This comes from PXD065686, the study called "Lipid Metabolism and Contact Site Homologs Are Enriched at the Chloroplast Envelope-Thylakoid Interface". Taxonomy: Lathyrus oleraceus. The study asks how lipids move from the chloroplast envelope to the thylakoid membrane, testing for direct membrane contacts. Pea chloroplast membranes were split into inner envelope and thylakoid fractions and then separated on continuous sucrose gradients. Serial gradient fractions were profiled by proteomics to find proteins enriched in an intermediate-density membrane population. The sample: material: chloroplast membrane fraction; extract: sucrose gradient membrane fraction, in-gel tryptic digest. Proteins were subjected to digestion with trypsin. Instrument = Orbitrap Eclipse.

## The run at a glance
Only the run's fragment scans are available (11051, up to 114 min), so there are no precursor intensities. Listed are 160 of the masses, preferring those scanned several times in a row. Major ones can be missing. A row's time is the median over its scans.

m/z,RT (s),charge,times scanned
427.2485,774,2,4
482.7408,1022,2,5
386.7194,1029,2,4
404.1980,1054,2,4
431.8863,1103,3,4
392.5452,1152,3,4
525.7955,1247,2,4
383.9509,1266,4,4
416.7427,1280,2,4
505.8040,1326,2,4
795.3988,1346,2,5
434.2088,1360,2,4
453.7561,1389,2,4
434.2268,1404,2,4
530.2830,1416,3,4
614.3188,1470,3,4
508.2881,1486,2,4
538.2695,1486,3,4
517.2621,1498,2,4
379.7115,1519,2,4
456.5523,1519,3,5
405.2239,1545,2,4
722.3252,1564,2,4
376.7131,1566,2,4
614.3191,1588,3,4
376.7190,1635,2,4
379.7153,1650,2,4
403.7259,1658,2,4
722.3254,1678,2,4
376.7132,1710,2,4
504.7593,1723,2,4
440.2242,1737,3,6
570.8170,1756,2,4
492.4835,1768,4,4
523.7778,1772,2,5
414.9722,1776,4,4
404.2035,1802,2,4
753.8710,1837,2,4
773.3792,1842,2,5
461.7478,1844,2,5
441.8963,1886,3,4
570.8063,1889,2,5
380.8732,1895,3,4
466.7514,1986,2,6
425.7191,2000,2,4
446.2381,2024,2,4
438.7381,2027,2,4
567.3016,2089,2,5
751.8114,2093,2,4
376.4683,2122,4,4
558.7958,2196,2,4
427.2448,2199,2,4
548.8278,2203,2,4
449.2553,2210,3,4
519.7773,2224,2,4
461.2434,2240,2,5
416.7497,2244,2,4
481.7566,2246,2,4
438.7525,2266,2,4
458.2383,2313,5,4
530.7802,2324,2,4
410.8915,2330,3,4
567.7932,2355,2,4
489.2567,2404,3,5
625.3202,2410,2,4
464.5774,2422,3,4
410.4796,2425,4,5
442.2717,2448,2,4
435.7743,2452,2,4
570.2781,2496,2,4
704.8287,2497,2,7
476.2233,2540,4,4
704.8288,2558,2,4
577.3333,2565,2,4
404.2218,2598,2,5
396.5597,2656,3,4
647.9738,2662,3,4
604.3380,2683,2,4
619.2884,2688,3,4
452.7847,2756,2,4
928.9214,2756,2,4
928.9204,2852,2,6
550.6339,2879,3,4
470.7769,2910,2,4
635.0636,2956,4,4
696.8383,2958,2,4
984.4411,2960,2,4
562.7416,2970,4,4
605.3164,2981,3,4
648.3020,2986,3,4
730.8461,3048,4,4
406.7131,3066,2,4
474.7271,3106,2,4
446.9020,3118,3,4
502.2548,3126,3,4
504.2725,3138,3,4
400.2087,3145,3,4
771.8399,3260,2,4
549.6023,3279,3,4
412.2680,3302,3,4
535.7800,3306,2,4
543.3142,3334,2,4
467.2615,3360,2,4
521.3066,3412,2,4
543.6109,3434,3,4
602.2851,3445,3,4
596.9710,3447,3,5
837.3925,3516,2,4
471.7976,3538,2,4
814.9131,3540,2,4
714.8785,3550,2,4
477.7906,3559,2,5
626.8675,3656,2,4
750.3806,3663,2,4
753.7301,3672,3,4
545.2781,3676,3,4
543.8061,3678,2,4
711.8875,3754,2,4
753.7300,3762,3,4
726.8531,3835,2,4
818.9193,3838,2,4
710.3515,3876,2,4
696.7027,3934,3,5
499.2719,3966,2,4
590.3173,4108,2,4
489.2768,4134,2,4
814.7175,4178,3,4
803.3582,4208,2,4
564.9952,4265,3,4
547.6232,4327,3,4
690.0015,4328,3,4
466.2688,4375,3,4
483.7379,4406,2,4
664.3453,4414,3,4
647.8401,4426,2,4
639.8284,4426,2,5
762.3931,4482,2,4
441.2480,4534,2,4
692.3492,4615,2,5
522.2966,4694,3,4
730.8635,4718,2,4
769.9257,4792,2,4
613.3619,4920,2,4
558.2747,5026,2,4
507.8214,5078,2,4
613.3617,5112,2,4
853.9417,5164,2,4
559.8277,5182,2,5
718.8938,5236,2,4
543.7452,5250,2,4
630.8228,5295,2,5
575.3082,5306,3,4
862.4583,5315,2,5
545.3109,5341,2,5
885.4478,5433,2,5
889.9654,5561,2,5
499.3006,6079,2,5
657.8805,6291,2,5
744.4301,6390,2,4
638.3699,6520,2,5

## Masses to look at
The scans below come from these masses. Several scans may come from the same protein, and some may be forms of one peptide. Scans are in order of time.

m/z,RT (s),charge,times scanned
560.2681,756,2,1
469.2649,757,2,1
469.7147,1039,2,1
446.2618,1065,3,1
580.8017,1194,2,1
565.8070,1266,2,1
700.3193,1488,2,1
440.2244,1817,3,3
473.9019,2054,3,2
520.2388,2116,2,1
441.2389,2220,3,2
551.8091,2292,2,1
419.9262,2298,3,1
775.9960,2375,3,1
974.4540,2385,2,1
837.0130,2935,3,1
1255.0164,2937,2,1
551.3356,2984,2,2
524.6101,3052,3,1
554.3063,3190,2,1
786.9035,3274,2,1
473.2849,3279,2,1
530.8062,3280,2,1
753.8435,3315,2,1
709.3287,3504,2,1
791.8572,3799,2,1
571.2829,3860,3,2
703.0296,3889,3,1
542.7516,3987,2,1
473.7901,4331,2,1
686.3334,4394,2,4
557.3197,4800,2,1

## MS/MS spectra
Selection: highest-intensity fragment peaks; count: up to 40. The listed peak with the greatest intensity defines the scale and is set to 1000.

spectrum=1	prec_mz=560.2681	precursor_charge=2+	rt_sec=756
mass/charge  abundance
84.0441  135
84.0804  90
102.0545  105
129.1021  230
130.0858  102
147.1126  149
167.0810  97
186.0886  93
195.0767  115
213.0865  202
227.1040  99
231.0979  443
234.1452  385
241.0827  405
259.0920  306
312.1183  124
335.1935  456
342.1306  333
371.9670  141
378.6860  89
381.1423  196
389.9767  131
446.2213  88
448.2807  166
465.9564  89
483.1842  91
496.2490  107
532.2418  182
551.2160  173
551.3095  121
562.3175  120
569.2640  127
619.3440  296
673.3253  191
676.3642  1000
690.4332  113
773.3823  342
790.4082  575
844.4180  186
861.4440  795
First choice: EEANGGNLTSK
Est. probability: 99%
From: Uncharacterized protein (KIW84_053031, A0A9D5AG35)
Fragment matches: 84.0441 [immonium E-H2O]; 84.0804 [immonium K-NH3]; 102.0545 [a1]; 129.1021 [y1-H2O]; 130.0858 [y1-NH3]; 147.1126 [y1]; 186.0886 [internal AN]; 231.0979 [a2]; 234.1452 [y2]; 241.0827 [b2-H2O]; 259.0920 [b2]; 312.1183 [b3-H2O]; 335.1935 [y3]; 448.2807 [y4]; 483.1842 [b5-H2O]; 562.3175 [y5]; 619.3440 [y6]; 676.3642 [y7]; 773.3823 [y8-NH3]; 790.4082 [y8]; 844.4180 [y9-NH3]; 861.4440 [y9]

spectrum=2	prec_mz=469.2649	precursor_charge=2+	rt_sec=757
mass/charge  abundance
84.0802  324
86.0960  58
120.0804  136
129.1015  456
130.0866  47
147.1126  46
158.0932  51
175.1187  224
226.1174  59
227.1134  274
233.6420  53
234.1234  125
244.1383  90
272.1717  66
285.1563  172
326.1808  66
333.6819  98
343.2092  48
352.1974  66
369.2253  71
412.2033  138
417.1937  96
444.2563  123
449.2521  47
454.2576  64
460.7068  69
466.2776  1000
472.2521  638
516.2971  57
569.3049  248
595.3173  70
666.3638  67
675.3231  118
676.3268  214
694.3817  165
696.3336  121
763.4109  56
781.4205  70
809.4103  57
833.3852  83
First choice: SRVEPPPR
Est. probability: 99%
From: GST N-terminal domain-containing protein (KIW84_010029, A0A9D5B978)
Fragment matches: 158.0932 [y1-NH3]; 175.1187 [y1]; 227.1134 [b2-NH3]; 233.6420 [y4²⁺]; 244.1383 [b2]; 272.1717 [y2]; 285.1563 [b5²⁺]; 326.1808 [b3-NH3]; 333.6819 [b6²⁺]; 343.2092 [b3]; 352.1974 [y3-NH3]; 369.2253 [y3]; 444.2563 [a4]; 449.2521 [y4-NH3]; 466.2776 [y4]; 472.2521 [b4]; 569.3049 [b5]; 595.3173 [y5]; 666.3638 [b6]; 694.3817 [y6]; 763.4109 [b7]

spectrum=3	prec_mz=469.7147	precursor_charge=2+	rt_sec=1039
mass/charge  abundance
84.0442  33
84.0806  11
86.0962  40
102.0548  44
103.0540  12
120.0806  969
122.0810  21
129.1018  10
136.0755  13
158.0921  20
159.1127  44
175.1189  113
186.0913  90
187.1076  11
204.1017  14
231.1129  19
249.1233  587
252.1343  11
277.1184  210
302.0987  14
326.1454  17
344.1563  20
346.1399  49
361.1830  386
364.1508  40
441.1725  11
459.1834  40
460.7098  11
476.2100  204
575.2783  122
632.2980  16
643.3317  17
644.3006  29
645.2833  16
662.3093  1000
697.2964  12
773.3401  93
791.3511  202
First choice: FESVDGER
Est. probability: 99%
From: Ftsh-like protease (ftsh11, Q6A167)
Fragment matches: 84.0442 [immonium E-H2O]; 102.0548 [immonium E]; 120.0806 [immonium F]; 158.0921 [y1-NH3]; 159.1127 [internal SV-CO]; 175.1189 [y1]; 187.1076 [internal SV]; 249.1233 [a2]; 277.1184 [b2]; 302.0987 [internal DGE]; 344.1563 [y3-NH3]; 346.1399 [b3-H2O]; 361.1830 [y3]; 364.1508 [b3]; 459.1834 [y4-NH3]; 460.7098 [p-H2O²⁺]; 476.2100 [y4]; 575.2783 [y5]; 644.3006 [y6-H2O]; 645.2833 [y6-NH3]; 662.3093 [y6]; 773.3401 [y7-H2O]; 791.3511 [y7]

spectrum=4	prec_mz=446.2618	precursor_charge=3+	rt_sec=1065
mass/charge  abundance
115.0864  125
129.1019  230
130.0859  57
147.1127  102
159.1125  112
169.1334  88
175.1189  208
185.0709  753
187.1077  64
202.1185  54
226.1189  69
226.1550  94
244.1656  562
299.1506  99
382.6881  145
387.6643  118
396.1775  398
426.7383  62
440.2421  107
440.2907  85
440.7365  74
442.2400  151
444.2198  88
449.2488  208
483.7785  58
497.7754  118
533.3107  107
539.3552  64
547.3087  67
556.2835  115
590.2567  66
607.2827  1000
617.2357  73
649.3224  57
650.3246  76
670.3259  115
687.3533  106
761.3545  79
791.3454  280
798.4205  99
First choice: LRGN(+0.98)NNKVPVPK
Est. probability: 90%
From: Uncharacterized protein (KIW84_024496, A0A9D5B7S8)
Fragment matches: 129.1019 [y1-H2O]; 130.0859 [y1-NH3]; 147.1127 [y1]; 226.1550 [y2-H2O]; 244.1656 [y2]; 440.2421 [b8-H2O²⁺]; 440.2907 [y4]; 440.7365 [b8-NH3²⁺]; 442.2400 [b4]; 449.2488 [b8²⁺]; 497.7754 [b9²⁺]; 539.3552 [y5]; 547.3087 [b10²⁺]; 556.2835 [b5]; 670.3259 [b6]; 798.4205 [b7]

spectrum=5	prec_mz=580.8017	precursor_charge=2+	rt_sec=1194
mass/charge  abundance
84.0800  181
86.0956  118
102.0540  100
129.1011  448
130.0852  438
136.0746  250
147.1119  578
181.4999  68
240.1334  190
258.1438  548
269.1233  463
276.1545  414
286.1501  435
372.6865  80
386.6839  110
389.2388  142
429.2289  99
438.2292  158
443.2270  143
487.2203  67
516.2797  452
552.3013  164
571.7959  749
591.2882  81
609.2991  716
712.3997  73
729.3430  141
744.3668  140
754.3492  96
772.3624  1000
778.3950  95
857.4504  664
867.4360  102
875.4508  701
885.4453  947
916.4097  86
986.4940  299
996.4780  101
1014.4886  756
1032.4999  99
First choice: ERPPEYLEK
Est. probability: 99%
From: NADP-dependent oxidoreductase domain-containing protein (KIW84_057180, A0A9D4X0A7)
Fragment matches: 84.0800 [immonium K-NH3]; 86.0956 [immonium L/I]; 102.0540 [a1]; 129.1011 [y1-H2O]; 130.0852 [y1-NH3]; 136.0746 [immonium Y]; 147.1119 [y1]; 258.1438 [y2-H2O]; 269.1233 [b2-NH3]; 276.1545 [y2]; 286.1501 [b2]; 386.6839 [b6²⁺]; 389.2388 [y3]; 438.2292 [y7²⁺]; 443.2270 [b7²⁺]; 487.2203 [internal PPEY]; 516.2797 [y8²⁺]; 552.3013 [y4]; 571.7959 [p-H2O²⁺]; 591.2882 [b5-H2O]; 609.2991 [b5]; 729.3430 [internal PPEYLE]; 744.3668 [a6]; 754.3492 [b6-H2O]; 772.3624 [b6]; 778.3950 [y6]; 857.4504 [a7]; 867.4360 [b7-H2O]; 875.4508 [y7]; 885.4453 [b7]; 986.4940 [a8]; 996.4780 [b8-H2O]; 1014.4886 [b8]

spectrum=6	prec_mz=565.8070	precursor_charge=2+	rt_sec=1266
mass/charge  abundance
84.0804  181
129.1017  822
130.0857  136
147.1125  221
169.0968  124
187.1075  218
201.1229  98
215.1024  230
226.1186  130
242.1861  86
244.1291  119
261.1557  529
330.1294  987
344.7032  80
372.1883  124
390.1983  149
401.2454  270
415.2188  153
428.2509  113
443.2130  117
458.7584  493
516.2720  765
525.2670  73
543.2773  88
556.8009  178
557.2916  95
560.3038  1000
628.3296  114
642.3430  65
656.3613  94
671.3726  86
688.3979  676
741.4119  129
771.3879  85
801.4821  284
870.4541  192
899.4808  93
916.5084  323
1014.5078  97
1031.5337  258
First choice: VDDLKGIENK
Est. probability: 99%
From: Armadillo-like repeats domain-containing protein (KIW84_063209, A0A9D4W7Y8)
Fragment matches: 84.0804 [immonium K-NH3]; 129.1017 [y1-H2O]; 130.0857 [y1-NH3]; 147.1125 [y1]; 187.1075 [a2]; 215.1024 [b2]; 242.1861 [internal LK]; 244.1291 [y2-NH3]; 261.1557 [y2]; 330.1294 [b3]; 344.7032 [y6²⁺]; 372.1883 [y3-H2O]; 390.1983 [y3]; 401.2454 [y7²⁺]; 415.2188 [a4]; 428.2509 [internal KGIE]; 443.2130 [b4]; 458.7584 [y8²⁺]; 516.2720 [y9²⁺]; 543.2773 [y5-NH3]; 556.8009 [p-H2O²⁺]; 557.2916 [p-NH3²⁺]; 560.3038 [y5]; 628.3296 [b6]; 671.3726 [y6-NH3]; 688.3979 [y6]; 741.4119 [b7]; 801.4821 [y7]; 870.4541 [b8]; 899.4808 [y8-NH3]; 916.5084 [y8]; 1014.5078 [y9-NH3]; 1031.5337 [y9]

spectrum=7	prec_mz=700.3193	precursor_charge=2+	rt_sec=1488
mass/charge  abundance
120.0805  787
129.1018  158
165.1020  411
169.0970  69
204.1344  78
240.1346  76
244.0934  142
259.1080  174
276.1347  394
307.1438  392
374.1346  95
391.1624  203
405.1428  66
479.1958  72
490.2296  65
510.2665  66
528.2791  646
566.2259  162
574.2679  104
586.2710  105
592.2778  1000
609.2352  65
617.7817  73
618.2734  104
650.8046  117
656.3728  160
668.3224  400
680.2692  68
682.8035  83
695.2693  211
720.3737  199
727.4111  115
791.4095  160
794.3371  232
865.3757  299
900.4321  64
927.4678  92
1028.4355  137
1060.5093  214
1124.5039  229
First choice: FQDW(+31.99)AKPGSM(+15.99)GK
Est. probability: 90%
From: Chlorophyll a-b binding protein 3, chloroplastic (lhca3, Q32904)
Fragment matches: 120.0805 [immonium F]; 129.1018 [y1-H2O]; 204.1344 [y2]; 244.0934 [internal QD]; 259.1080 [b2-NH3]; 276.1347 [b2]; 374.1346 [b3-NH3]; 391.1624 [b3]; 405.1428 [internal DW(+31.99)A]; 528.2791 [y6-CH4SO]; 574.2679 [y6-H2O]; 592.2778 [y6]; 609.2352 [b4]; 617.7817 [y11-H2O²⁺]; 656.3728 [y7-CH4SO]; 668.3224 [p-CH4SO²⁺]; 680.2692 [b5]; 720.3737 [y7]; 727.4111 [y8-CH4SO]; 791.4095 [y8]; 1060.5093 [y10-CH4SO]; 1124.5039 [y10]

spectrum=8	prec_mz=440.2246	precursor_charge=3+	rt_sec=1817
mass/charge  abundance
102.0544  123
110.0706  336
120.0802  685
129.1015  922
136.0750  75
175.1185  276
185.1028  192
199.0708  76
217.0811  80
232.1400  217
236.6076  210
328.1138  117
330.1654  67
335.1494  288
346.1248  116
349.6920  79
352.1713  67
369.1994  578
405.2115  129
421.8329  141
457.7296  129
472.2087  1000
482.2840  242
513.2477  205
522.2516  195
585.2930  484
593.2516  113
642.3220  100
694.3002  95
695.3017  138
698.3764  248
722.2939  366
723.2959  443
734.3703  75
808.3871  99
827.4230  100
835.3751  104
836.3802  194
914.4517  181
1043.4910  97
First choice: FKESELIHC(+57.02)R
Est. probability: 99%
From: Chlorophyll a-b binding protein, chloroplastic (KIW84_012438, A0A9D5GWC2)
Fragment matches: 102.0544 [immonium E]; 110.0706 [immonium H]; 120.0802 [immonium F]; 175.1185 [y1]; 199.0708 [internal ES-H2O]; 217.0811 [internal ES]; 236.6076 [y3²⁺]; 328.1138 [internal ESE-H2O]; 330.1654 [internal SEL]; 335.1494 [y2]; 346.1248 [internal ESE]; 349.6920 [y5²⁺]; 405.2115 [b3]; 457.7296 [y7²⁺]; 472.2087 [y3]; 513.2477 [y8-H2O²⁺]; 522.2516 [y8²⁺]; 585.2930 [y4]; 698.3764 [y5]; 734.3703 [b6]; 827.4230 [y6]; 914.4517 [y7]; 1043.4910 [y8]

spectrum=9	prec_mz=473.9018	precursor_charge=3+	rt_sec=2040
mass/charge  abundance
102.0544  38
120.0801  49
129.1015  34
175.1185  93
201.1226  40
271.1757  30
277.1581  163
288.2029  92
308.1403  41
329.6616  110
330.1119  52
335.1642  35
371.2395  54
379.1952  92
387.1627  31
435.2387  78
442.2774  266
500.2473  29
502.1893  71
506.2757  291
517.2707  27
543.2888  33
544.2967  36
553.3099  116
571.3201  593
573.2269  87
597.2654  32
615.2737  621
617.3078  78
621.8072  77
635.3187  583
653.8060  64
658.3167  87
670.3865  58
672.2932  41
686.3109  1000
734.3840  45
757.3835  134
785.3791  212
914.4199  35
First choice: IDRDDAVEAM(+15.99)LR
Est. probability: 99%
From: NADP-dependent oxidoreductase domain-containing protein (KIW84_057180, A0A9D4X0A7)
Fragment matches: 102.0544 [immonium E]; 175.1185 [y1]; 201.1226 [a2]; 271.1757 [y2-NH3]; 288.2029 [y2]; 308.1403 [b5²⁺]; 371.2395 [y3-CH4SO]; 387.1627 [internal DRD]; 435.2387 [y3]; 442.2774 [y4-CH4SO]; 500.2473 [b4]; 502.1893 [internal DRDD]; 506.2757 [y4]; 571.3201 [y5-CH4SO]; 597.2654 [b5-H2O]; 615.2737 [b5]; 617.3078 [y5-H2O]; 621.8072 [y11-CH4SO²⁺]; 635.3187 [y5]; 653.8060 [y11²⁺]; 658.3167 [a6]; 670.3865 [y6-CH4SO]; 686.3109 [b6]; 734.3840 [y6]; 757.3835 [a7]; 785.3791 [b7]; 914.4199 [b8]

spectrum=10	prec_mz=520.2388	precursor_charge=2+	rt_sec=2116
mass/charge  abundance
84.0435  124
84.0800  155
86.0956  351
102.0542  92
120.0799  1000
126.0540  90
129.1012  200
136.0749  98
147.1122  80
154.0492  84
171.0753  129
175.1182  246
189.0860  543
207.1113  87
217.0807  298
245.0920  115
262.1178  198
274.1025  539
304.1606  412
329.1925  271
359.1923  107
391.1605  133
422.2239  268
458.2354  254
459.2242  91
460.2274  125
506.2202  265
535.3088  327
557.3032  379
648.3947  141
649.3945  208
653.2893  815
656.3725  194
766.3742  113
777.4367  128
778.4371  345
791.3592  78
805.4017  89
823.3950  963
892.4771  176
First choice: SEGLFSDER
Est. probability: 99%
From: Uncharacterized protein (KIW84_010786, A0A9D4YN09)
Fragment matches: 84.0435 [immonium E-H2O]; 86.0956 [immonium L/I]; 102.0542 [immonium E]; 120.0799 [immonium F]; 175.1182 [y1]; 189.0860 [a2]; 217.0807 [b2]; 274.1025 [b3]; 304.1606 [y2]; 506.2202 [y4]; 653.2893 [y5]; 766.3742 [y6]; 823.3950 [y7]
Likely co-fragmented peptide: FNEIISSTK, 2+, precursor 519.78. Ions: 147.1122 [y1]; 262.1178 [b2]; 391.1605 [b3]; 422.2239 [y4]; 535.3088 [y5]; 648.3947 [y6]; 777.4367 [y7]

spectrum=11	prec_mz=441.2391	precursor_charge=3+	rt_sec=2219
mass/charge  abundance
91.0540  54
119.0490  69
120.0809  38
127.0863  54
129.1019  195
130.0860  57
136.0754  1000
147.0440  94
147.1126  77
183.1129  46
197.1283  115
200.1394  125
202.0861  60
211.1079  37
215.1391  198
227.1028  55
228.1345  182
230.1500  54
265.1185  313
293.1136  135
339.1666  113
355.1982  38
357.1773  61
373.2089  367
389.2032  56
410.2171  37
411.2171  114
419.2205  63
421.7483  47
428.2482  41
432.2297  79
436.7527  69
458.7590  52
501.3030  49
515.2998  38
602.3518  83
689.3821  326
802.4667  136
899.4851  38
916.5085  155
First choice: YEINLSTKPEK
Est. probability: 99%
From: threonine--tRNA ligase (KIW84_053043, A0A9D5AG57)
Fragment matches: 129.1019 [y1-H2O]; 130.0860 [y1-NH3]; 136.0754 [immonium Y]; 147.1126 [y1]; 200.1394 [internal IN-CO]; 227.1028 [internal PE]; 228.1345 [internal IN]; 230.1500 [internal TK]; 265.1185 [a2]; 293.1136 [b2]; 339.1666 [internal EIN-H2O]; 355.1982 [y3-H2O]; 357.1773 [internal EIN]; 373.2089 [y3]; 428.2482 [internal INLS]; 458.7590 [y8²⁺]; 501.3030 [y4]; 515.2998 [y9²⁺]; 602.3518 [y5]; 689.3821 [y6]; 802.4667 [y7]; 899.4851 [y8-NH3]; 916.5085 [y8]

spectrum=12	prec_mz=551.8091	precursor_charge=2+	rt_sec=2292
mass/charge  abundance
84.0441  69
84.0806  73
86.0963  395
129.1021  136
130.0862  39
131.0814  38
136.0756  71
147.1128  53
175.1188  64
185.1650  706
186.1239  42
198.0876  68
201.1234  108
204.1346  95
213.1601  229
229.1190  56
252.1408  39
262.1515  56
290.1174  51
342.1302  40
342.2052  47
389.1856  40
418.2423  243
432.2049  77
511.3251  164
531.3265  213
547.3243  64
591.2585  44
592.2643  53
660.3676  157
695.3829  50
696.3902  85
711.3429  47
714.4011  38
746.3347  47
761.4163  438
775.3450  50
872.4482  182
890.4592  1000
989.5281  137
First choice: IVETEIGVSR
Est. probability: 99%
From: ABC transporter F member 5 (KIW84_052087, A0A9D5AEN5)
Fragment matches: 84.0441 [immonium E-H2O]; 86.0963 [immonium L/I]; 175.1188 [y1]; 185.1650 [a2]; 201.1234 [internal VE-CO]; 213.1601 [b2]; 229.1190 [internal VE]; 262.1515 [y2]; 342.2052 [b3]; 418.2423 [y4]; 531.3265 [y5]; 660.3676 [y6]; 761.4163 [y7]; 872.4482 [y8-H2O]; 890.4592 [y8]; 989.5281 [y9]

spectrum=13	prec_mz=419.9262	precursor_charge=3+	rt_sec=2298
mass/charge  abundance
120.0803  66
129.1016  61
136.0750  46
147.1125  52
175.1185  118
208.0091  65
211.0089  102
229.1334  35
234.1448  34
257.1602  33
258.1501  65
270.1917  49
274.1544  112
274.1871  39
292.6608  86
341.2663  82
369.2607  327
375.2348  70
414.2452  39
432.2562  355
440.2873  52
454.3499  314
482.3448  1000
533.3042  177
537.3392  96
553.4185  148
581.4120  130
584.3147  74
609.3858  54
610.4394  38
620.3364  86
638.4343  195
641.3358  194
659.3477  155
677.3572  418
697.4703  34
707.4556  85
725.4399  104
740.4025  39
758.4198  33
First choice: RLVLVGSTGTVR
Est. probability: 99%
From: Chloroplast protein import component Toc159 (Q9LKR1)
Fragment matches: 175.1185 [y1]; 257.1602 [y2-NH3]; 258.1501 [y5-H2O²⁺]; 270.1917 [b2]; 274.1871 [y2]; 341.2663 [a3]; 369.2607 [b3]; 375.2348 [y3]; 414.2452 [y4-H2O]; 432.2562 [y4]; 454.3499 [a4]; 482.3448 [b4]; 533.3042 [y5]; 553.4185 [a5]; 581.4120 [b5]; 610.4394 [a6]; 620.3364 [y6]; 638.4343 [b6]; 659.3477 [y7-H2O]; 677.3572 [y7]; 707.4556 [b7-H2O]; 758.4198 [y8-H2O]

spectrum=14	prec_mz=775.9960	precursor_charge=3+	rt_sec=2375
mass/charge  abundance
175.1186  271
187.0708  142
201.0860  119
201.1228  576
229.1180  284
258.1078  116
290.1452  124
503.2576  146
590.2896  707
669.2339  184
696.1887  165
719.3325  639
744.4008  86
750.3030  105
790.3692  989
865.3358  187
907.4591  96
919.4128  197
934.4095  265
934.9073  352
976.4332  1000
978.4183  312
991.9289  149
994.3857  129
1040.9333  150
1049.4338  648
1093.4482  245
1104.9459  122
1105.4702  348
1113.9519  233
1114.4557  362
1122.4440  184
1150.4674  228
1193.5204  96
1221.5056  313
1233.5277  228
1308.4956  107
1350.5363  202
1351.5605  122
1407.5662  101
First choice: VEDDTRFDN(+0.98)GAEGEAESNVDR
Est. probability: 99%
From: Chloroplast protein import component Toc159 (Q9LKR1)
Fragment matches: 175.1186 [y1]; 187.0708 [internal EG]; 201.0860 [internal AE]; 201.1228 [a2]; 229.1180 [b2]; 258.1078 [internal GAE]; 290.1452 [y2]; 503.2576 [y4]; 590.2896 [y5]; 719.3325 [y6]; 790.3692 [y7]; 919.4128 [y8]; 934.4095 [y17²⁺]; 934.9073 [y17²⁺ iso1]; 976.4332 [y9]; 978.4183 [b8]; 991.9289 [y18²⁺]; 1040.9333 [y19-NH3²⁺]; 1049.4338 [y19²⁺]; 1093.4482 [b9]; 1104.9459 [y20-H2O²⁺]; 1105.4702 [y10]; 1113.9519 [y20²⁺]; 1114.4557 [y20²⁺ iso1]; 1150.4674 [b10]; 1221.5056 [b11]; 1233.5277 [y12]; 1350.5363 [b12]; 1407.5662 [b13]

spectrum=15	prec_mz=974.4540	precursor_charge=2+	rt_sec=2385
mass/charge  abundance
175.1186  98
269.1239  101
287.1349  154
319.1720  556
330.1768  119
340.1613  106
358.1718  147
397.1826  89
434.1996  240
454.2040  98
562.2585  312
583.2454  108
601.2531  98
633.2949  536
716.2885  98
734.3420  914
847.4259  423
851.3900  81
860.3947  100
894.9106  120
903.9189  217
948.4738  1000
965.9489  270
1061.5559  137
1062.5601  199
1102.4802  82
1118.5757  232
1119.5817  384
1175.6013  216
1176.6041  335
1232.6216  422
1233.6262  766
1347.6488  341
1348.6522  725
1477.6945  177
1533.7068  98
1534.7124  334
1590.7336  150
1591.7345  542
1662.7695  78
First choice: AASGAGGEDGGGITLTAQDGSR
Est. probability: 99%
From: Chloroplast protein import component Toc159 (Q9LKR1)
Fragment matches: 175.1186 [y1]; 269.1239 [b4-H2O]; 287.1349 [b4]; 319.1720 [y3]; 330.1768 [a5]; 340.1613 [b5-H2O]; 358.1718 [b5]; 397.1826 [b6-H2O]; 434.1996 [y4]; 454.2040 [b7-H2O]; 562.2585 [y5]; 583.2454 [b8-H2O]; 601.2531 [b8]; 633.2949 [y6]; 716.2885 [b9]; 734.3420 [y7]; 847.4259 [y8]; 851.3900 [y19-NH3²⁺]; 894.9106 [y20-NH3²⁺]; 948.4738 [y9]; 1061.5559 [y10]; 1118.5757 [y11]; 1175.6013 [y12]; 1232.6216 [y13]; 1347.6488 [y14]; 1533.7068 [y16]; 1590.7336 [y17]

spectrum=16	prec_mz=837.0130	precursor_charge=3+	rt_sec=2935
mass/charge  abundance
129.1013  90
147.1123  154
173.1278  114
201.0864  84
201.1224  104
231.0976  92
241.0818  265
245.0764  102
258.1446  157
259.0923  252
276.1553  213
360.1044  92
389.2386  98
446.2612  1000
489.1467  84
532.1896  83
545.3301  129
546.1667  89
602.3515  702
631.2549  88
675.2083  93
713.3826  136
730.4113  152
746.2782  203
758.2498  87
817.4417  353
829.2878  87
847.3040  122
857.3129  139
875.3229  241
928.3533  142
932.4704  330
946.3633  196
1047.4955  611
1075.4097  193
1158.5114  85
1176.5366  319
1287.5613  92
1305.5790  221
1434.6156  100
First choice: VTADDEDEAEEEEDDSQGVGLEK
Est. probability: 99%
From: Chloroplast protein import component Toc159 (Q9LKR1)
Fragment matches: 129.1013 [y1-H2O]; 147.1123 [y1]; 173.1278 [a2]; 201.0864 [internal EA]; 201.1224 [b2]; 231.0976 [internal EE-CO]; 241.0818 [internal EE-H2O]; 245.0764 [internal DE]; 258.1446 [y2-H2O]; 259.0923 [internal EE]; 276.1553 [y2]; 360.1044 [internal DDE]; 389.2386 [y3]; 446.2612 [y4]; 489.1467 [internal DEDE]; 545.3301 [y5]; 602.3515 [y6]; 631.2549 [b6]; 713.3826 [y7-NH3]; 730.4113 [y7]; 746.2782 [b7]; 817.4417 [y8]; 857.3129 [b8-H2O]; 875.3229 [b8]; 928.3533 [b9-H2O]; 932.4704 [y9]; 946.3633 [b9]; 1047.4955 [y10]; 1075.4097 [b10]; 1176.5366 [y11]; 1287.5613 [y12-H2O]; 1305.5790 [y12]; 1434.6156 [y13]

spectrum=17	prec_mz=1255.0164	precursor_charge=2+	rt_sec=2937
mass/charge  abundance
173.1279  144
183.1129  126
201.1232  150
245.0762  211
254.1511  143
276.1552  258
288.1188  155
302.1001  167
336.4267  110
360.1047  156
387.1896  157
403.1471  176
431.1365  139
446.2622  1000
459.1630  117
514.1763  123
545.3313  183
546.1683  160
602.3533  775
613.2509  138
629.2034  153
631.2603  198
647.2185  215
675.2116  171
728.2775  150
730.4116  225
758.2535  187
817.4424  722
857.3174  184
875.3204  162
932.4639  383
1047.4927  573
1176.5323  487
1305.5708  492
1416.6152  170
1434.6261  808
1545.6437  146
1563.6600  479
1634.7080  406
Same neutral mass as scan 16, at another charge and at about the same time. Shared peaks include that scan's y6, y7, y8, y9, y10, y11, y12 and y13.
First choice: VTADDEDEAEEEEDDSQGVGLEK
Est. probability: 99%
From: Chloroplast protein import component Toc159 (Q9LKR1)
Fragment matches: 173.1279 [a2]; 183.1129 [b2-H2O]; 201.1232 [b2]; 245.0762 [internal DE]; 254.1511 [b3-H2O]; 276.1552 [y2]; 288.1188 [internal TAD]; 302.1001 [internal ADD]; 360.1047 [internal DDE]; 387.1896 [b4]; 403.1471 [internal TADD]; 446.2622 [y4]; 545.3313 [y5]; 602.3533 [y6]; 613.2509 [b6-H2O]; 631.2603 [b6]; 728.2775 [b7-H2O]; 730.4116 [y7]; 817.4424 [y8]; 857.3174 [b8-H2O]; 875.3204 [b8]; 932.4639 [y9]; 1047.4927 [y10]; 1176.5323 [y11]; 1305.5708 [y12]; 1416.6152 [y13-H2O]; 1434.6261 [y13]; 1545.6437 [y14-H2O]; 1563.6600 [y14]; 1634.7080 [y15]

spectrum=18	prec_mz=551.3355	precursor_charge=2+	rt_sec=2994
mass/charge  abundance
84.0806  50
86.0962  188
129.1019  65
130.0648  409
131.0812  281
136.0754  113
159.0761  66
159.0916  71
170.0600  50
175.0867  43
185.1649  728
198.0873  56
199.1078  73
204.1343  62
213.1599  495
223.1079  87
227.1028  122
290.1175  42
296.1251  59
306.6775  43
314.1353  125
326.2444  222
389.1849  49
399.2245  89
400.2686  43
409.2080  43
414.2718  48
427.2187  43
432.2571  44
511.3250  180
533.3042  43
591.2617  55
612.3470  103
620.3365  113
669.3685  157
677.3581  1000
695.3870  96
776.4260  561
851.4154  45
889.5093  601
Compared with scan 13, the neutral mass is about 156.10 Da lighter. Shared peaks include scan 13's y4, y5, y6 and y7. Shifted by that mass: scan 13's b3 to 213.1599 (b2 here), b4 to 326.2444 (b3 here).
First choice: LVLVGSTGTVR
Est. probability: 99%
From: Chloroplast protein import component Toc159 (Q9LKR1)
Fragment matches: 86.0962 [immonium L/I]; 131.0812 [internal TG-CO]; 159.0761 [internal TG]; 185.1649 [a2]; 213.1599 [b2]; 326.2444 [b3]; 432.2571 [y4]; 533.3042 [y5]; 620.3365 [y6]; 677.3581 [y7]; 776.4260 [y8]; 889.5093 [y9]

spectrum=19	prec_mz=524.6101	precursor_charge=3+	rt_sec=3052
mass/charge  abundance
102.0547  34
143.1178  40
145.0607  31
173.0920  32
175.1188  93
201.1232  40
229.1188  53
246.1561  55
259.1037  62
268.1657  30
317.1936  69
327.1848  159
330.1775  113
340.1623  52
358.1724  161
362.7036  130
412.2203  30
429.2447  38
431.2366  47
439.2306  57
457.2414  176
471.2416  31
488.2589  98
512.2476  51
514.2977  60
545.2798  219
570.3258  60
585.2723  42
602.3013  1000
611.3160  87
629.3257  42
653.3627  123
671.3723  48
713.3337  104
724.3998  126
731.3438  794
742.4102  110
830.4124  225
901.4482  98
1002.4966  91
First choice: SGGGVVITAVEGGGNAAR
Est. probability: 99%
From: Rubredoxin family protein (KIW84_025499, A0A9D4YKM3)
Fragment matches: 102.0547 [immonium E]; 145.0607 [b2]; 173.0920 [internal TA]; 175.1188 [y1]; 201.1232 [internal VE-CO]; 229.1188 [internal VE]; 246.1561 [y2]; 259.1037 [b4]; 317.1936 [y3]; 330.1775 [a5]; 340.1623 [b5-H2O]; 358.1724 [b5]; 429.2447 [a6]; 431.2366 [y4]; 439.2306 [b6-H2O]; 457.2414 [b6]; 488.2589 [y5]; 545.2798 [y6]; 570.3258 [b7]; 585.2723 [y7-NH3]; 602.3013 [y7]; 653.3627 [b8-H2O]; 671.3723 [b8]; 713.3337 [y8-H2O]; 724.3998 [b9-H2O]; 731.3438 [y8]; 742.4102 [b9]; 830.4124 [y9]; 901.4482 [y10]; 1002.4966 [y11]

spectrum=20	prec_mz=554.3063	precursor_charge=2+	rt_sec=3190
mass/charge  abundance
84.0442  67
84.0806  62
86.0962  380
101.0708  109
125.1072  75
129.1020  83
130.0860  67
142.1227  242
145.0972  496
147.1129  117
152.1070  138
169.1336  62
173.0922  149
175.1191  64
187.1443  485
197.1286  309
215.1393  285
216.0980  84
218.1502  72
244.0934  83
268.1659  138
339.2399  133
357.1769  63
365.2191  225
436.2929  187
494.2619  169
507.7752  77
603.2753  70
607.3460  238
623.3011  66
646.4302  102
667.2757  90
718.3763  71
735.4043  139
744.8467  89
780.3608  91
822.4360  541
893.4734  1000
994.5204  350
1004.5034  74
First choice: LTASQLEFAK
Est. probability: 99%
From: Ftsh-like protease (ftsh11, Q6A167)
Fragment matches: 84.0442 [immonium E-H2O]; 84.0806 [immonium K-NH3]; 86.0962 [immonium L/I]; 101.0708 [immonium Q]; 129.1020 [y1-H2O]; 130.0860 [y1-NH3]; 145.0972 [internal TA-CO]; 147.1129 [y1]; 173.0922 [internal TA]; 187.1443 [a2]; 197.1286 [b2-H2O]; 215.1393 [b2]; 216.0980 [internal SQ]; 218.1502 [y2]; 268.1659 [b3-H2O]; 365.2191 [y3]; 494.2619 [y4]; 607.3460 [y5]; 718.3763 [y6-NH3]; 735.4043 [y6]; 822.4360 [y7]; 893.4734 [y8]; 994.5204 [y9]

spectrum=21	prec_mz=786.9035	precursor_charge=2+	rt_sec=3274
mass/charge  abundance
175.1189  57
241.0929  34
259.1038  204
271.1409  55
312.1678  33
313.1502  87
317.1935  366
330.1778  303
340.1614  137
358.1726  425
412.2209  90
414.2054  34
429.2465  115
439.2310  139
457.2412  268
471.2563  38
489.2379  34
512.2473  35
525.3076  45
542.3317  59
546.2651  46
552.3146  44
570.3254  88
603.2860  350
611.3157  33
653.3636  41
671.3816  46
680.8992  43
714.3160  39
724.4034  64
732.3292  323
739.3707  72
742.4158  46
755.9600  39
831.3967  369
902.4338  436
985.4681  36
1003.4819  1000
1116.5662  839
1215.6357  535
Relative to scan 19, this peptide measures about 0.98 Da heavier. Shared peaks include that scan's b4, b5, b6, b7, b9, y1 and y3. Moved by the same mass: scan 19's y5 to 489.2379, y6 to 546.2651, y7 to 603.2860, y8 to 732.3292, y9 to 831.3967.
First choice: SGGGVVITAVEGGGN(+0.98)AAR
Est. probability: 98%
From: Rubredoxin family protein (KIW84_025499, A0A9D4YKM3)
Fragment matches: 175.1189 [y1]; 241.0929 [b4-H2O]; 259.1038 [b4]; 271.1409 [internal GGGV]; 317.1935 [y3]; 330.1778 [a5]; 340.1614 [b5-H2O]; 358.1726 [b5]; 429.2465 [a6]; 439.2310 [b6-H2O]; 457.2412 [b6]; 489.2379 [y5]; 542.3317 [a7]; 546.2651 [y6]; 552.3146 [b7-H2O]; 570.3254 [b7]; 603.2860 [y7]; 653.3636 [b8-H2O]; 714.3160 [y8-H2O]; 724.4034 [b9-H2O]; 732.3292 [y8]; 742.4158 [b9]; 831.3967 [y9]; 902.4338 [y10]; 985.4681 [y11-H2O]; 1003.4819 [y11]; 1116.5662 [y12]; 1215.6357 [y13]

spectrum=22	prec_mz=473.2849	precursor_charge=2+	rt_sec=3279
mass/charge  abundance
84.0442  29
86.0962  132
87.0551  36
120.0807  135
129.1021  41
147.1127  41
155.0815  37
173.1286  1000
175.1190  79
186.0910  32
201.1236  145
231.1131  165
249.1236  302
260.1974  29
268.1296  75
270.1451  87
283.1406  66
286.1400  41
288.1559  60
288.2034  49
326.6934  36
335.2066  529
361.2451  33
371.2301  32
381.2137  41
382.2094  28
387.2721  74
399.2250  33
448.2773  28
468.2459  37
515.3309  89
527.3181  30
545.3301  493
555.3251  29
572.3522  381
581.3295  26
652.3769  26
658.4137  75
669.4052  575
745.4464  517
First choice: SLSLPSTIK
Est. probability: 99%
From: Uncharacterized protein (KIW84_052904, A0A9D4WRB0)
Fragment matches: 86.0962 [immonium L/I]; 129.1021 [y1-H2O]; 147.1127 [y1]; 173.1286 [a2]; 201.1236 [b2]; 260.1974 [y2]; 268.1296 [internal PST-H2O]; 270.1451 [b3-H2O]; 286.1400 [internal PST]; 288.1559 [b3]; 361.2451 [y3]; 399.2250 [internal LPST]; 448.2773 [y4]; 527.3181 [y5-H2O]; 545.3301 [y5]; 658.4137 [y6]; 745.4464 [y7]
Likely co-fragmented peptide: EFPGQVLR, 2+, precursor 473.26. Ions: 175.1190 [y1]; 288.2034 [y2]; 387.2721 [y3]; 515.3309 [y4]; 572.3522 [y5]; 669.4052 [y6]

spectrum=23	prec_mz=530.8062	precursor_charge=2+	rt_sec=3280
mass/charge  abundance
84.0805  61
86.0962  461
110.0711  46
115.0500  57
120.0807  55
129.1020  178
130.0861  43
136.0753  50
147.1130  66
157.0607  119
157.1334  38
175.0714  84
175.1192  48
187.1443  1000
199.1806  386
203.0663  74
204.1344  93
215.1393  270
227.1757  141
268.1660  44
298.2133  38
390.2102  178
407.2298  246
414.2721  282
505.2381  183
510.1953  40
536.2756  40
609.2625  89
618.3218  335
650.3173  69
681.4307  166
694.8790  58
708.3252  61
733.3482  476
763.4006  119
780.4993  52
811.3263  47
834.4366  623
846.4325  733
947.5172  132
First choice: ILALNEPYK
Est. probability: 99%
From: threonine--tRNA ligase (KIW84_053043, A0A9D5AG57)
Fragment matches: 84.0805 [immonium K-NH3]; 86.0962 [immonium L/I]; 129.1020 [y1-H2O]; 130.0861 [y1-NH3]; 136.0753 [immonium Y]; 147.1130 [y1]; 199.1806 [a2]; 227.1757 [b2]; 298.2133 [b3]; 407.2298 [y3]; 536.2756 [y4]; 650.3173 [y5]; 763.4006 [y6]; 834.4366 [y7]; 947.5172 [y8]
Likely co-fragmented peptide: TLLDIDNTR, 2+, precursor 530.79. Ions: 175.1192 [y1]; 215.1393 [b2]; 390.2102 [y3]; 505.2381 [y4]; 618.3218 [y5]; 733.3482 [y6]; 846.4325 [y7]

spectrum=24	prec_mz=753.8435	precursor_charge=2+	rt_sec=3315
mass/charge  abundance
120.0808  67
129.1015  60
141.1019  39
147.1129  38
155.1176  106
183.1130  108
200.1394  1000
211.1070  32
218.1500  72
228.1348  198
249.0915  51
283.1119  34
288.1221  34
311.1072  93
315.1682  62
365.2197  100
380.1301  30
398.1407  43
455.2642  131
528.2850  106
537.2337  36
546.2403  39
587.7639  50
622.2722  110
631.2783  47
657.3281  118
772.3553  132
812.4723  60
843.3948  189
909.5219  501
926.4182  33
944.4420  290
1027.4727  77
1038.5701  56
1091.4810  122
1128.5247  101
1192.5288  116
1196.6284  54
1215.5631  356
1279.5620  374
First choice: NISTM(+15.99)TADEYFAK
Est. probability: 99%
From: ATP synthase subunit d, mitochondrial (KIW84_065019, A0A9D4WDD3)
Fragment matches: 120.0808 [immonium F]; 129.1015 [y1-H2O]; 147.1129 [y1]; 200.1394 [a2]; 211.1070 [b2-NH3]; 218.1500 [y2]; 228.1348 [b2]; 249.0915 [internal TM(+15.99)]; 288.1221 [internal TAD]; 315.1682 [b3]; 365.2197 [y3]; 528.2850 [y4]; 537.2337 [y9-H2O²⁺]; 546.2403 [y9²⁺]; 587.7639 [y10-H2O²⁺]; 631.2783 [y11-H2O²⁺]; 657.3281 [y5]; 772.3553 [y6]; 843.3948 [y7]; 926.4182 [y8-H2O]; 944.4420 [y8]; 1027.4727 [y9-CH4SO]; 1091.4810 [y9]; 1128.5247 [y10-CH4SO]; 1192.5288 [y10]; 1215.5631 [y11-CH4SO]; 1279.5620 [y11]

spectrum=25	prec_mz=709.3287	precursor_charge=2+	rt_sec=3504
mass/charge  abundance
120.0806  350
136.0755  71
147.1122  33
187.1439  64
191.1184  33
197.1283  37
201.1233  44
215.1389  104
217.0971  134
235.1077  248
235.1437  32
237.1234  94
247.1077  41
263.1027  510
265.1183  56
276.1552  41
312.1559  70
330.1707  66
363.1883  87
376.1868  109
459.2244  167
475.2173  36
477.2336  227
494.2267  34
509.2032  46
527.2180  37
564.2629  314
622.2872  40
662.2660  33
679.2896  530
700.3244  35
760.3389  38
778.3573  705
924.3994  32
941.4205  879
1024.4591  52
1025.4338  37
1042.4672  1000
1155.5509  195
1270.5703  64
First choice: FDITYVDSNSEK
Est. probability: 99%
From: threonine--tRNA ligase (KIW84_053043, A0A9D5AG57)
Fragment matches: 120.0806 [immonium F]; 136.0755 [immonium Y]; 147.1122 [y1]; 187.1439 [internal IT-CO]; 197.1283 [internal IT-H2O]; 215.1389 [internal IT]; 235.1077 [a2]; 237.1234 [internal TY-CO]; 247.1077 [internal TY-H2O]; 263.1027 [b2]; 265.1183 [internal TY]; 276.1552 [y2]; 363.1883 [y3]; 376.1868 [b3]; 459.2244 [b4-H2O]; 477.2336 [b4]; 564.2629 [y5]; 622.2872 [b5-H2O]; 662.2660 [y6-NH3]; 679.2896 [y6]; 700.3244 [p-H2O²⁺]; 778.3573 [y7]; 924.3994 [y8-NH3]; 941.4205 [b8]; 1024.4591 [y9-H2O]; 1025.4338 [y9-NH3]; 1042.4672 [y9]; 1155.5509 [y10]; 1270.5703 [y11]

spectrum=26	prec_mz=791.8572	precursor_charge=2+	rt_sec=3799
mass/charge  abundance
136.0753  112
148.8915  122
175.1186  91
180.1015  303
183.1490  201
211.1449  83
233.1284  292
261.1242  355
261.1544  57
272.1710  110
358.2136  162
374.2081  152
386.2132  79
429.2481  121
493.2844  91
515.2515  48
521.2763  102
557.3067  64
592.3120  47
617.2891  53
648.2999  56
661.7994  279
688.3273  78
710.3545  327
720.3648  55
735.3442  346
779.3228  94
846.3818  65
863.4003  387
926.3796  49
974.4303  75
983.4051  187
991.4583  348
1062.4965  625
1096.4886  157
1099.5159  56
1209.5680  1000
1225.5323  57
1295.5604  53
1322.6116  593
First choice: LM(+15.99)PELGFGTEDSDR
Est. probability: 99%
From: ABC transporter F member 5 (KIW84_052087, A0A9D5AEN5)
Fragment matches: 175.1186 [y1]; 233.1284 [a2]; 261.1242 [b2]; 661.7994 [y12²⁺]; 779.3228 [y7]; 926.3796 [y8]; 983.4051 [y9]; 1096.4886 [y10]; 1225.5323 [y11]; 1322.6116 [y12]

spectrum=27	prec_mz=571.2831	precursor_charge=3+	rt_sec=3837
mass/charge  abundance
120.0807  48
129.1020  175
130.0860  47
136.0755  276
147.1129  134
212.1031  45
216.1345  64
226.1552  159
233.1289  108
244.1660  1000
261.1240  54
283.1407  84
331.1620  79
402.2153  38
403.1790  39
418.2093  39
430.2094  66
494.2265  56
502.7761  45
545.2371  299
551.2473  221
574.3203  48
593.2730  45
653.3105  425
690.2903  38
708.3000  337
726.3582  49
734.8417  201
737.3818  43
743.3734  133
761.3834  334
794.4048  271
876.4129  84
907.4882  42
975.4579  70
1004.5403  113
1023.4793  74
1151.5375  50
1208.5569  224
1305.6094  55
First choice: YPGGAFDPLGYSKDPK
Est. probability: 98%
From: Chlorophyll a-b binding protein, chloroplastic (KIW84_012438, A0A9D5GWC2)
Fragment matches: 120.0807 [immonium F]; 129.1020 [y1-H2O]; 130.0860 [y1-NH3]; 136.0755 [immonium Y]; 147.1129 [y1]; 212.1031 [internal PGG]; 216.1345 [internal SK]; 226.1552 [y2-H2O]; 233.1289 [a2]; 244.1660 [y2]; 261.1240 [b2]; 283.1407 [internal PGGA]; 331.1620 [internal SKD]; 430.2094 [internal PGGAF]; 494.2265 [internal YSKD]; 502.7761 [y9²⁺]; 545.2371 [internal PGGAFD]; 574.3203 [y5]; 593.2730 [b6]; 690.2903 [b7-H2O]; 708.3000 [b7]; 726.3582 [y14²⁺]; 734.8417 [b14²⁺]; 737.3818 [y6]; 794.4048 [y7]; 907.4882 [y8]; 975.4579 [b10]; 1004.5403 [y9]

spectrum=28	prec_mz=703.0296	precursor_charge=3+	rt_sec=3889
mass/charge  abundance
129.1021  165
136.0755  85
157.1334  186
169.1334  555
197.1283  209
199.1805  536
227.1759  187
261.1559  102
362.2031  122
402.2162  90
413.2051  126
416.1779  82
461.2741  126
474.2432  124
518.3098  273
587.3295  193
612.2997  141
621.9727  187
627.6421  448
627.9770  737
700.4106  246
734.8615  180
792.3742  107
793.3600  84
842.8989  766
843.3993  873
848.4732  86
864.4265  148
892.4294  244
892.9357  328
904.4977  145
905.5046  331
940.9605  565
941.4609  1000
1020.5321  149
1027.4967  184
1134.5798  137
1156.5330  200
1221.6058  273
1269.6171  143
First choice: ILPVTDAQLEYC(+57.02)KDVTNK
Est. probability: 99%
From: threonine--tRNA ligase (KIW84_053043, A0A9D5AG57)
Fragment matches: 129.1021 [y1-H2O]; 136.0755 [immonium Y]; 199.1805 [a2]; 227.1759 [b2]; 261.1559 [y2]; 362.2031 [y3]; 413.2051 [internal PVTD]; 416.1779 [internal TDAQ]; 461.2741 [y4]; 612.2997 [internal PVTDAQ]; 627.6421 [y16³⁺]; 627.9770 [y16³⁺ iso1]; 734.8615 [y12²⁺]; 792.3742 [y13²⁺]; 842.8989 [y14²⁺]; 843.3993 [y14²⁺ iso1]; 864.4265 [y7]; 892.4294 [y15²⁺]; 892.9357 [y15²⁺ iso1]; 940.9605 [y16²⁺]; 941.4609 [y16²⁺ iso1]; 1027.4967 [y8]; 1156.5330 [y9]; 1269.6171 [y10]
Likely co-fragmented peptide: ALSNDGFLLNNAR, 2+, precursor 702.87. Ions: 474.2432 [y4]; 587.3295 [y5]; 700.4106 [y6]; 904.4977 [y8]

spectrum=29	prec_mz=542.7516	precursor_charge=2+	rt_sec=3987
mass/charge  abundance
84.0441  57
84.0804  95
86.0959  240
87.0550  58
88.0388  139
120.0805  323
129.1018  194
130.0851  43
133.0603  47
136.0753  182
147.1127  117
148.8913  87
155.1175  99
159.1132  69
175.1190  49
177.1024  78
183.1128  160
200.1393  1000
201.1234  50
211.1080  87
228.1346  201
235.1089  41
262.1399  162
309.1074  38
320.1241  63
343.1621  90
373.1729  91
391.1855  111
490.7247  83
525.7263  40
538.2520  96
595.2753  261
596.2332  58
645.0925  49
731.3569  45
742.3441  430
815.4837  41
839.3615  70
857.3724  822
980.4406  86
First choice: NLDFGFEDK
Est. probability: 99%
From: ABC transporter F member 5 (KIW84_052087, A0A9D5AEN5)
Fragment matches: 84.0441 [immonium E-H2O]; 84.0804 [immonium K-NH3]; 86.0959 [immonium L/I]; 87.0550 [a1]; 88.0388 [immonium D]; 120.0805 [immonium F]; 129.1018 [y1-H2O]; 130.0851 [y1-NH3]; 147.1127 [y1]; 200.1393 [a2]; 211.1080 [b2-NH3]; 228.1346 [b2]; 262.1399 [y2]; 320.1241 [internal DFG]; 343.1621 [b3]; 373.1729 [y3-H2O]; 391.1855 [y3]; 538.2520 [y4]; 595.2753 [y5]; 742.3441 [y6]; 839.3615 [y7-H2O]; 857.3724 [y7]

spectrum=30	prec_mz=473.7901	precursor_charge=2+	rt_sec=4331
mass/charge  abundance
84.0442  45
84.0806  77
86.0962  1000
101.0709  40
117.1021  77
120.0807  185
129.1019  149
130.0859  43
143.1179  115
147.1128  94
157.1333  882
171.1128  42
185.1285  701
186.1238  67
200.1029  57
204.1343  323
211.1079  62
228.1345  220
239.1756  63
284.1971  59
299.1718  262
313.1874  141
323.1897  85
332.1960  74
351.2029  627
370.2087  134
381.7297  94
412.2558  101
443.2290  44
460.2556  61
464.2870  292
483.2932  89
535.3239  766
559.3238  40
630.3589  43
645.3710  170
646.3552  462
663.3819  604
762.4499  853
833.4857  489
First choice: LAVQALFGK
Est. probability: 99%
From: Armadillo-like repeats domain-containing protein (KIW84_063209, A0A9D4W7Y8)
Fragment matches: 84.0442 [immonium Q-NH3]; 84.0806 [immonium K-NH3]; 86.0962 [immonium L/I]; 101.0709 [immonium Q]; 120.0807 [immonium F]; 129.1019 [y1-H2O]; 130.0859 [y1-NH3]; 143.1179 [internal AV-CO]; 147.1128 [y1]; 157.1333 [a2]; 171.1128 [internal AV]; 185.1285 [b2]; 186.1238 [y2-H2O]; 200.1029 [internal QA]; 204.1343 [y2]; 228.1345 [internal VQ]; 284.1971 [b3]; 299.1718 [internal AVQ]; 313.1874 [internal QAL]; 332.1960 [y6²⁺]; 351.2029 [y3]; 370.2087 [internal AVQA]; 381.7297 [y7²⁺]; 412.2558 [b4]; 460.2556 [internal QALF]; 464.2870 [y4]; 483.2932 [b5]; 535.3239 [y5]; 646.3552 [y6-NH3]; 663.3819 [y6]; 762.4499 [y7]; 833.4857 [y8]

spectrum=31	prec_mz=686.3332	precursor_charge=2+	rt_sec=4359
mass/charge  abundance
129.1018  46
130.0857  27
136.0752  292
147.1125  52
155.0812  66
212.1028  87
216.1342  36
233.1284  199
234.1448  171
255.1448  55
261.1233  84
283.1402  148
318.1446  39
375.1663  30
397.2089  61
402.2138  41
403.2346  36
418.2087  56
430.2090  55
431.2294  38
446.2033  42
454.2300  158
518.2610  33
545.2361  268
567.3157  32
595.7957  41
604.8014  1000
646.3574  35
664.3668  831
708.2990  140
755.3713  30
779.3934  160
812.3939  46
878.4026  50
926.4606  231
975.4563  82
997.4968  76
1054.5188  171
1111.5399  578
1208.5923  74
Relative to scan 27, the neutral mass is about 340.18 Da lighter. Recurring here: that scan's b2, b7, b10 and y1. Moved by the same mass: scan 27's y5 to 234.1448 (y2 here), y6 to 397.2089 (y3 here), y7 to 454.2300 (y4 here), y8 to 567.3157 (y5 here), y9 to 664.3668 (y6 here).
First choice: YPGGAFDPLGYSK
Est. probability: 99%
From: Chlorophyll a-b binding protein, chloroplastic (KIW84_012438, A0A9D5GWC2)
Fragment matches: 129.1018 [y1-H2O]; 130.0857 [y1-NH3]; 136.0752 [immonium Y]; 147.1125 [y1]; 155.0812 [internal PG]; 212.1028 [internal PGG]; 216.1342 [y2-H2O]; 233.1284 [a2]; 234.1448 [y2]; 261.1233 [b2]; 283.1402 [internal PGGA]; 318.1446 [b3]; 375.1663 [b4]; 397.2089 [y3]; 418.2087 [a5]; 430.2090 [internal PGGAF]; 431.2294 [internal PLGY]; 446.2033 [b5]; 454.2300 [y4]; 518.2610 [internal PLGYS]; 545.2361 [internal PGGAFD]; 567.3157 [y5]; 595.7957 [y12-H2O²⁺]; 604.8014 [y12²⁺]; 646.3574 [y6-H2O]; 664.3668 [y6]; 708.2990 [b7]; 779.3934 [y7]; 926.4606 [y8]; 975.4563 [b10]; 997.4968 [y9]; 1054.5188 [y10]; 1111.5399 [y11]; 1208.5923 [y12]

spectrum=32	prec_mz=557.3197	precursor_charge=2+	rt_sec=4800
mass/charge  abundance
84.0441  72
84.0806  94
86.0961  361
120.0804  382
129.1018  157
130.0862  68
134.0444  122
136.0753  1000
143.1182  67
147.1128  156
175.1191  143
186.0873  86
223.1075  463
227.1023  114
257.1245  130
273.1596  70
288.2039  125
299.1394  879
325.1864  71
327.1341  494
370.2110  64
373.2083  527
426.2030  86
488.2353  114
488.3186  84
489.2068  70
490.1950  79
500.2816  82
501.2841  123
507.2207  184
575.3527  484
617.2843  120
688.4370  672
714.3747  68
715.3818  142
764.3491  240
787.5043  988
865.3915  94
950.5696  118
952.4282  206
First choice: YYVLSVLTR
Est. probability: 99%
From: 23 kDa subunit of oxygen evolving system of photosystem II (KIW84_020509, A0A9D4Y7B5)
Fragment matches: 86.0961 [immonium L/I]; 136.0753 [immonium Y]; 175.1191 [y1]; 299.1394 [a2]; 327.1341 [b2]; 426.2030 [b3]; 488.3186 [y4]; 575.3527 [y5]; 688.4370 [y6]; 787.5043 [y7]; 950.5696 [y8]
Likely co-fragmented peptide: SYANALVSTFEDPEK, 3+, precursor 557.60. Ions: 147.1128 [y1]; 373.2083 [y3]; 488.2353 [y4]; 507.2207 [b5]; 764.3491 [y6]; 865.3915 [y7]; 952.4282 [y8]

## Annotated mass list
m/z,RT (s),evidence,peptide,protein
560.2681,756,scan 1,EEANGGNLTSK,Uncharacterized protein (A0A9D5AG35)
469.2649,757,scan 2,SRVEPPPR,GST N-terminal domain-containing protein (A0A9D5B978)
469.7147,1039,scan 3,FESVDGER,ftsh11
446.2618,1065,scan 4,LRGN(+0.98)NNKVPVPK,Uncharacterized protein (A0A9D5B7S8)
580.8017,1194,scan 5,ERPPEYLEK,NADP-dependent oxidoreductase domain-containing protein (A0A9D4X0A7)
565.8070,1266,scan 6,VDDLKGIENK,Armadillo-like repeats domain-containing protein (A0A9D4W7Y8)
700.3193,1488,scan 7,FQDW(+31.99)AKPGSM(+15.99)GK,lhca3
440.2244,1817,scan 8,FKESELIHC(+57.02)R,"Chlorophyll a-b binding protein, chloroplastic (A0A9D5GWC2)"
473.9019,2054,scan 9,IDRDDAVEAM(+15.99)LR,NADP-dependent oxidoreductase domain-containing protein (A0A9D4X0A7)
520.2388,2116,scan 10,SEGLFSDER,Uncharacterized protein (A0A9D4YN09)
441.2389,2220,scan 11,YEINLSTKPEK,threonine--tRNA ligase (A0A9D5AG57)
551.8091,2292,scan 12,IVETEIGVSR,ABC transporter F member 5 (A0A9D5AEN5)
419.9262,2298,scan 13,RLVLVGSTGTVR,Chloroplast protein import component Toc159 (Q9LKR1)
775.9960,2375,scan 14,VEDDTRFDN(+0.98)GAEGEAESNVDR,Chloroplast protein import component Toc159 (Q9LKR1)
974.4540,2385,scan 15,AASGAGGEDGGGITLTAQDGSR,Chloroplast protein import component Toc159 (Q9LKR1)
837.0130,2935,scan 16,VTADDEDEAEEEEDDSQGVGLEK,Chloroplast protein import component Toc159 (Q9LKR1)
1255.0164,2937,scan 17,VTADDEDEAEEEEDDSQGVGLEK,Chloroplast protein import component Toc159 (Q9LKR1)
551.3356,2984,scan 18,LVLVGSTGTVR,Chloroplast protein import component Toc159 (Q9LKR1)
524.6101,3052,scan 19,SGGGVVITAVEGGGNAAR,Rubredoxin family protein (A0A9D4YKM3)
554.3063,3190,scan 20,LTASQLEFAK,ftsh11
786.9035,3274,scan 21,SGGGVVITAVEGGGN(+0.98)AAR,Rubredoxin family protein (A0A9D4YKM3)
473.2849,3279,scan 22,SLSLPSTIK,Uncharacterized protein (A0A9D4WRB0)
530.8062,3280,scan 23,ILALNEPYK,threonine--tRNA ligase (A0A9D5AG57)
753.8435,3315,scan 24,NISTM(+15.99)TADEYFAK,"ATP synthase subunit d, mitochondrial (A0A9D4WDD3)"
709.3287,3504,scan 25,FDITYVDSNSEK,threonine--tRNA ligase (A0A9D5AG57)
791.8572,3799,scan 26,LM(+15.99)PELGFGTEDSDR,ABC transporter F member 5 (A0A9D5AEN5)
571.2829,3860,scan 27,YPGGAFDPLGYSKDPK,"Chlorophyll a-b binding protein, chloroplastic (A0A9D5GWC2)"
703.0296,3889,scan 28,ILPVTDAQLEYC(+57.02)KDVTNK,threonine--tRNA ligase (A0A9D5AG57)
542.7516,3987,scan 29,NLDFGFEDK,ABC transporter F member 5 (A0A9D5AEN5)
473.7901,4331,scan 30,LAVQALFGK,Armadillo-like repeats domain-containing protein (A0A9D4W7Y8)
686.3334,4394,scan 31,YPGGAFDPLGYSK,"Chlorophyll a-b binding protein, chloroplastic (A0A9D5GWC2)"
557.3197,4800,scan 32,YYVLSVLTR,23 kDa subunit of oxygen evolving system of photosystem II (A0A9D4Y7B5)

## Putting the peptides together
- Scans 3 and 20: 2 peptides of Ftsh-like protease (ftsh11, Q6A167). These scans cover residues 97-104 and 564-573 of its 786 residues.
- Scans 5 and 9: 2 peptides of NADP-dependent oxidoreductase domain-containing protein (KIW84_057180, A0A9D4X0A7). These scans cover residues 81-92 and 124-132 of its 390 residues.
- Scans 6 and 30: 2 peptides of Armadillo-like repeats domain-containing protein (KIW84_063209, A0A9D4W7Y8). These scans cover residues 172-181 and 259-267 of its 330 residues.
- Scans 8, 27 and 31: 3 peptides of Chlorophyll a-b binding protein, chloroplastic (KIW84_012438, A0A9D5GWC2). These scans cover residues 84-93 and 168-183 of its 242 residues.
- Scans 11, 23, 25 and 28: 4 peptides of threonine--tRNA ligase (KIW84_053043, A0A9D5AG57). These scans cover residues 162-170, 433-443, 510-521 and 561-578 of its 654 residues.
- Scans 12, 26 and 29: 3 peptides of ABC transporter F member 5 (KIW84_052087, A0A9D5AEN5). These scans cover residues 252-265, 336-345 and 439-447 of its 702 residues.
- Scans 13, 14, 15, 16, 17 and 18: 5 peptides of Chloroplast protein import component Toc159 (Q9LKR1). These scans cover residues 78-100, 519-539, 686-707 and 1347-1358 of its 1469 residues.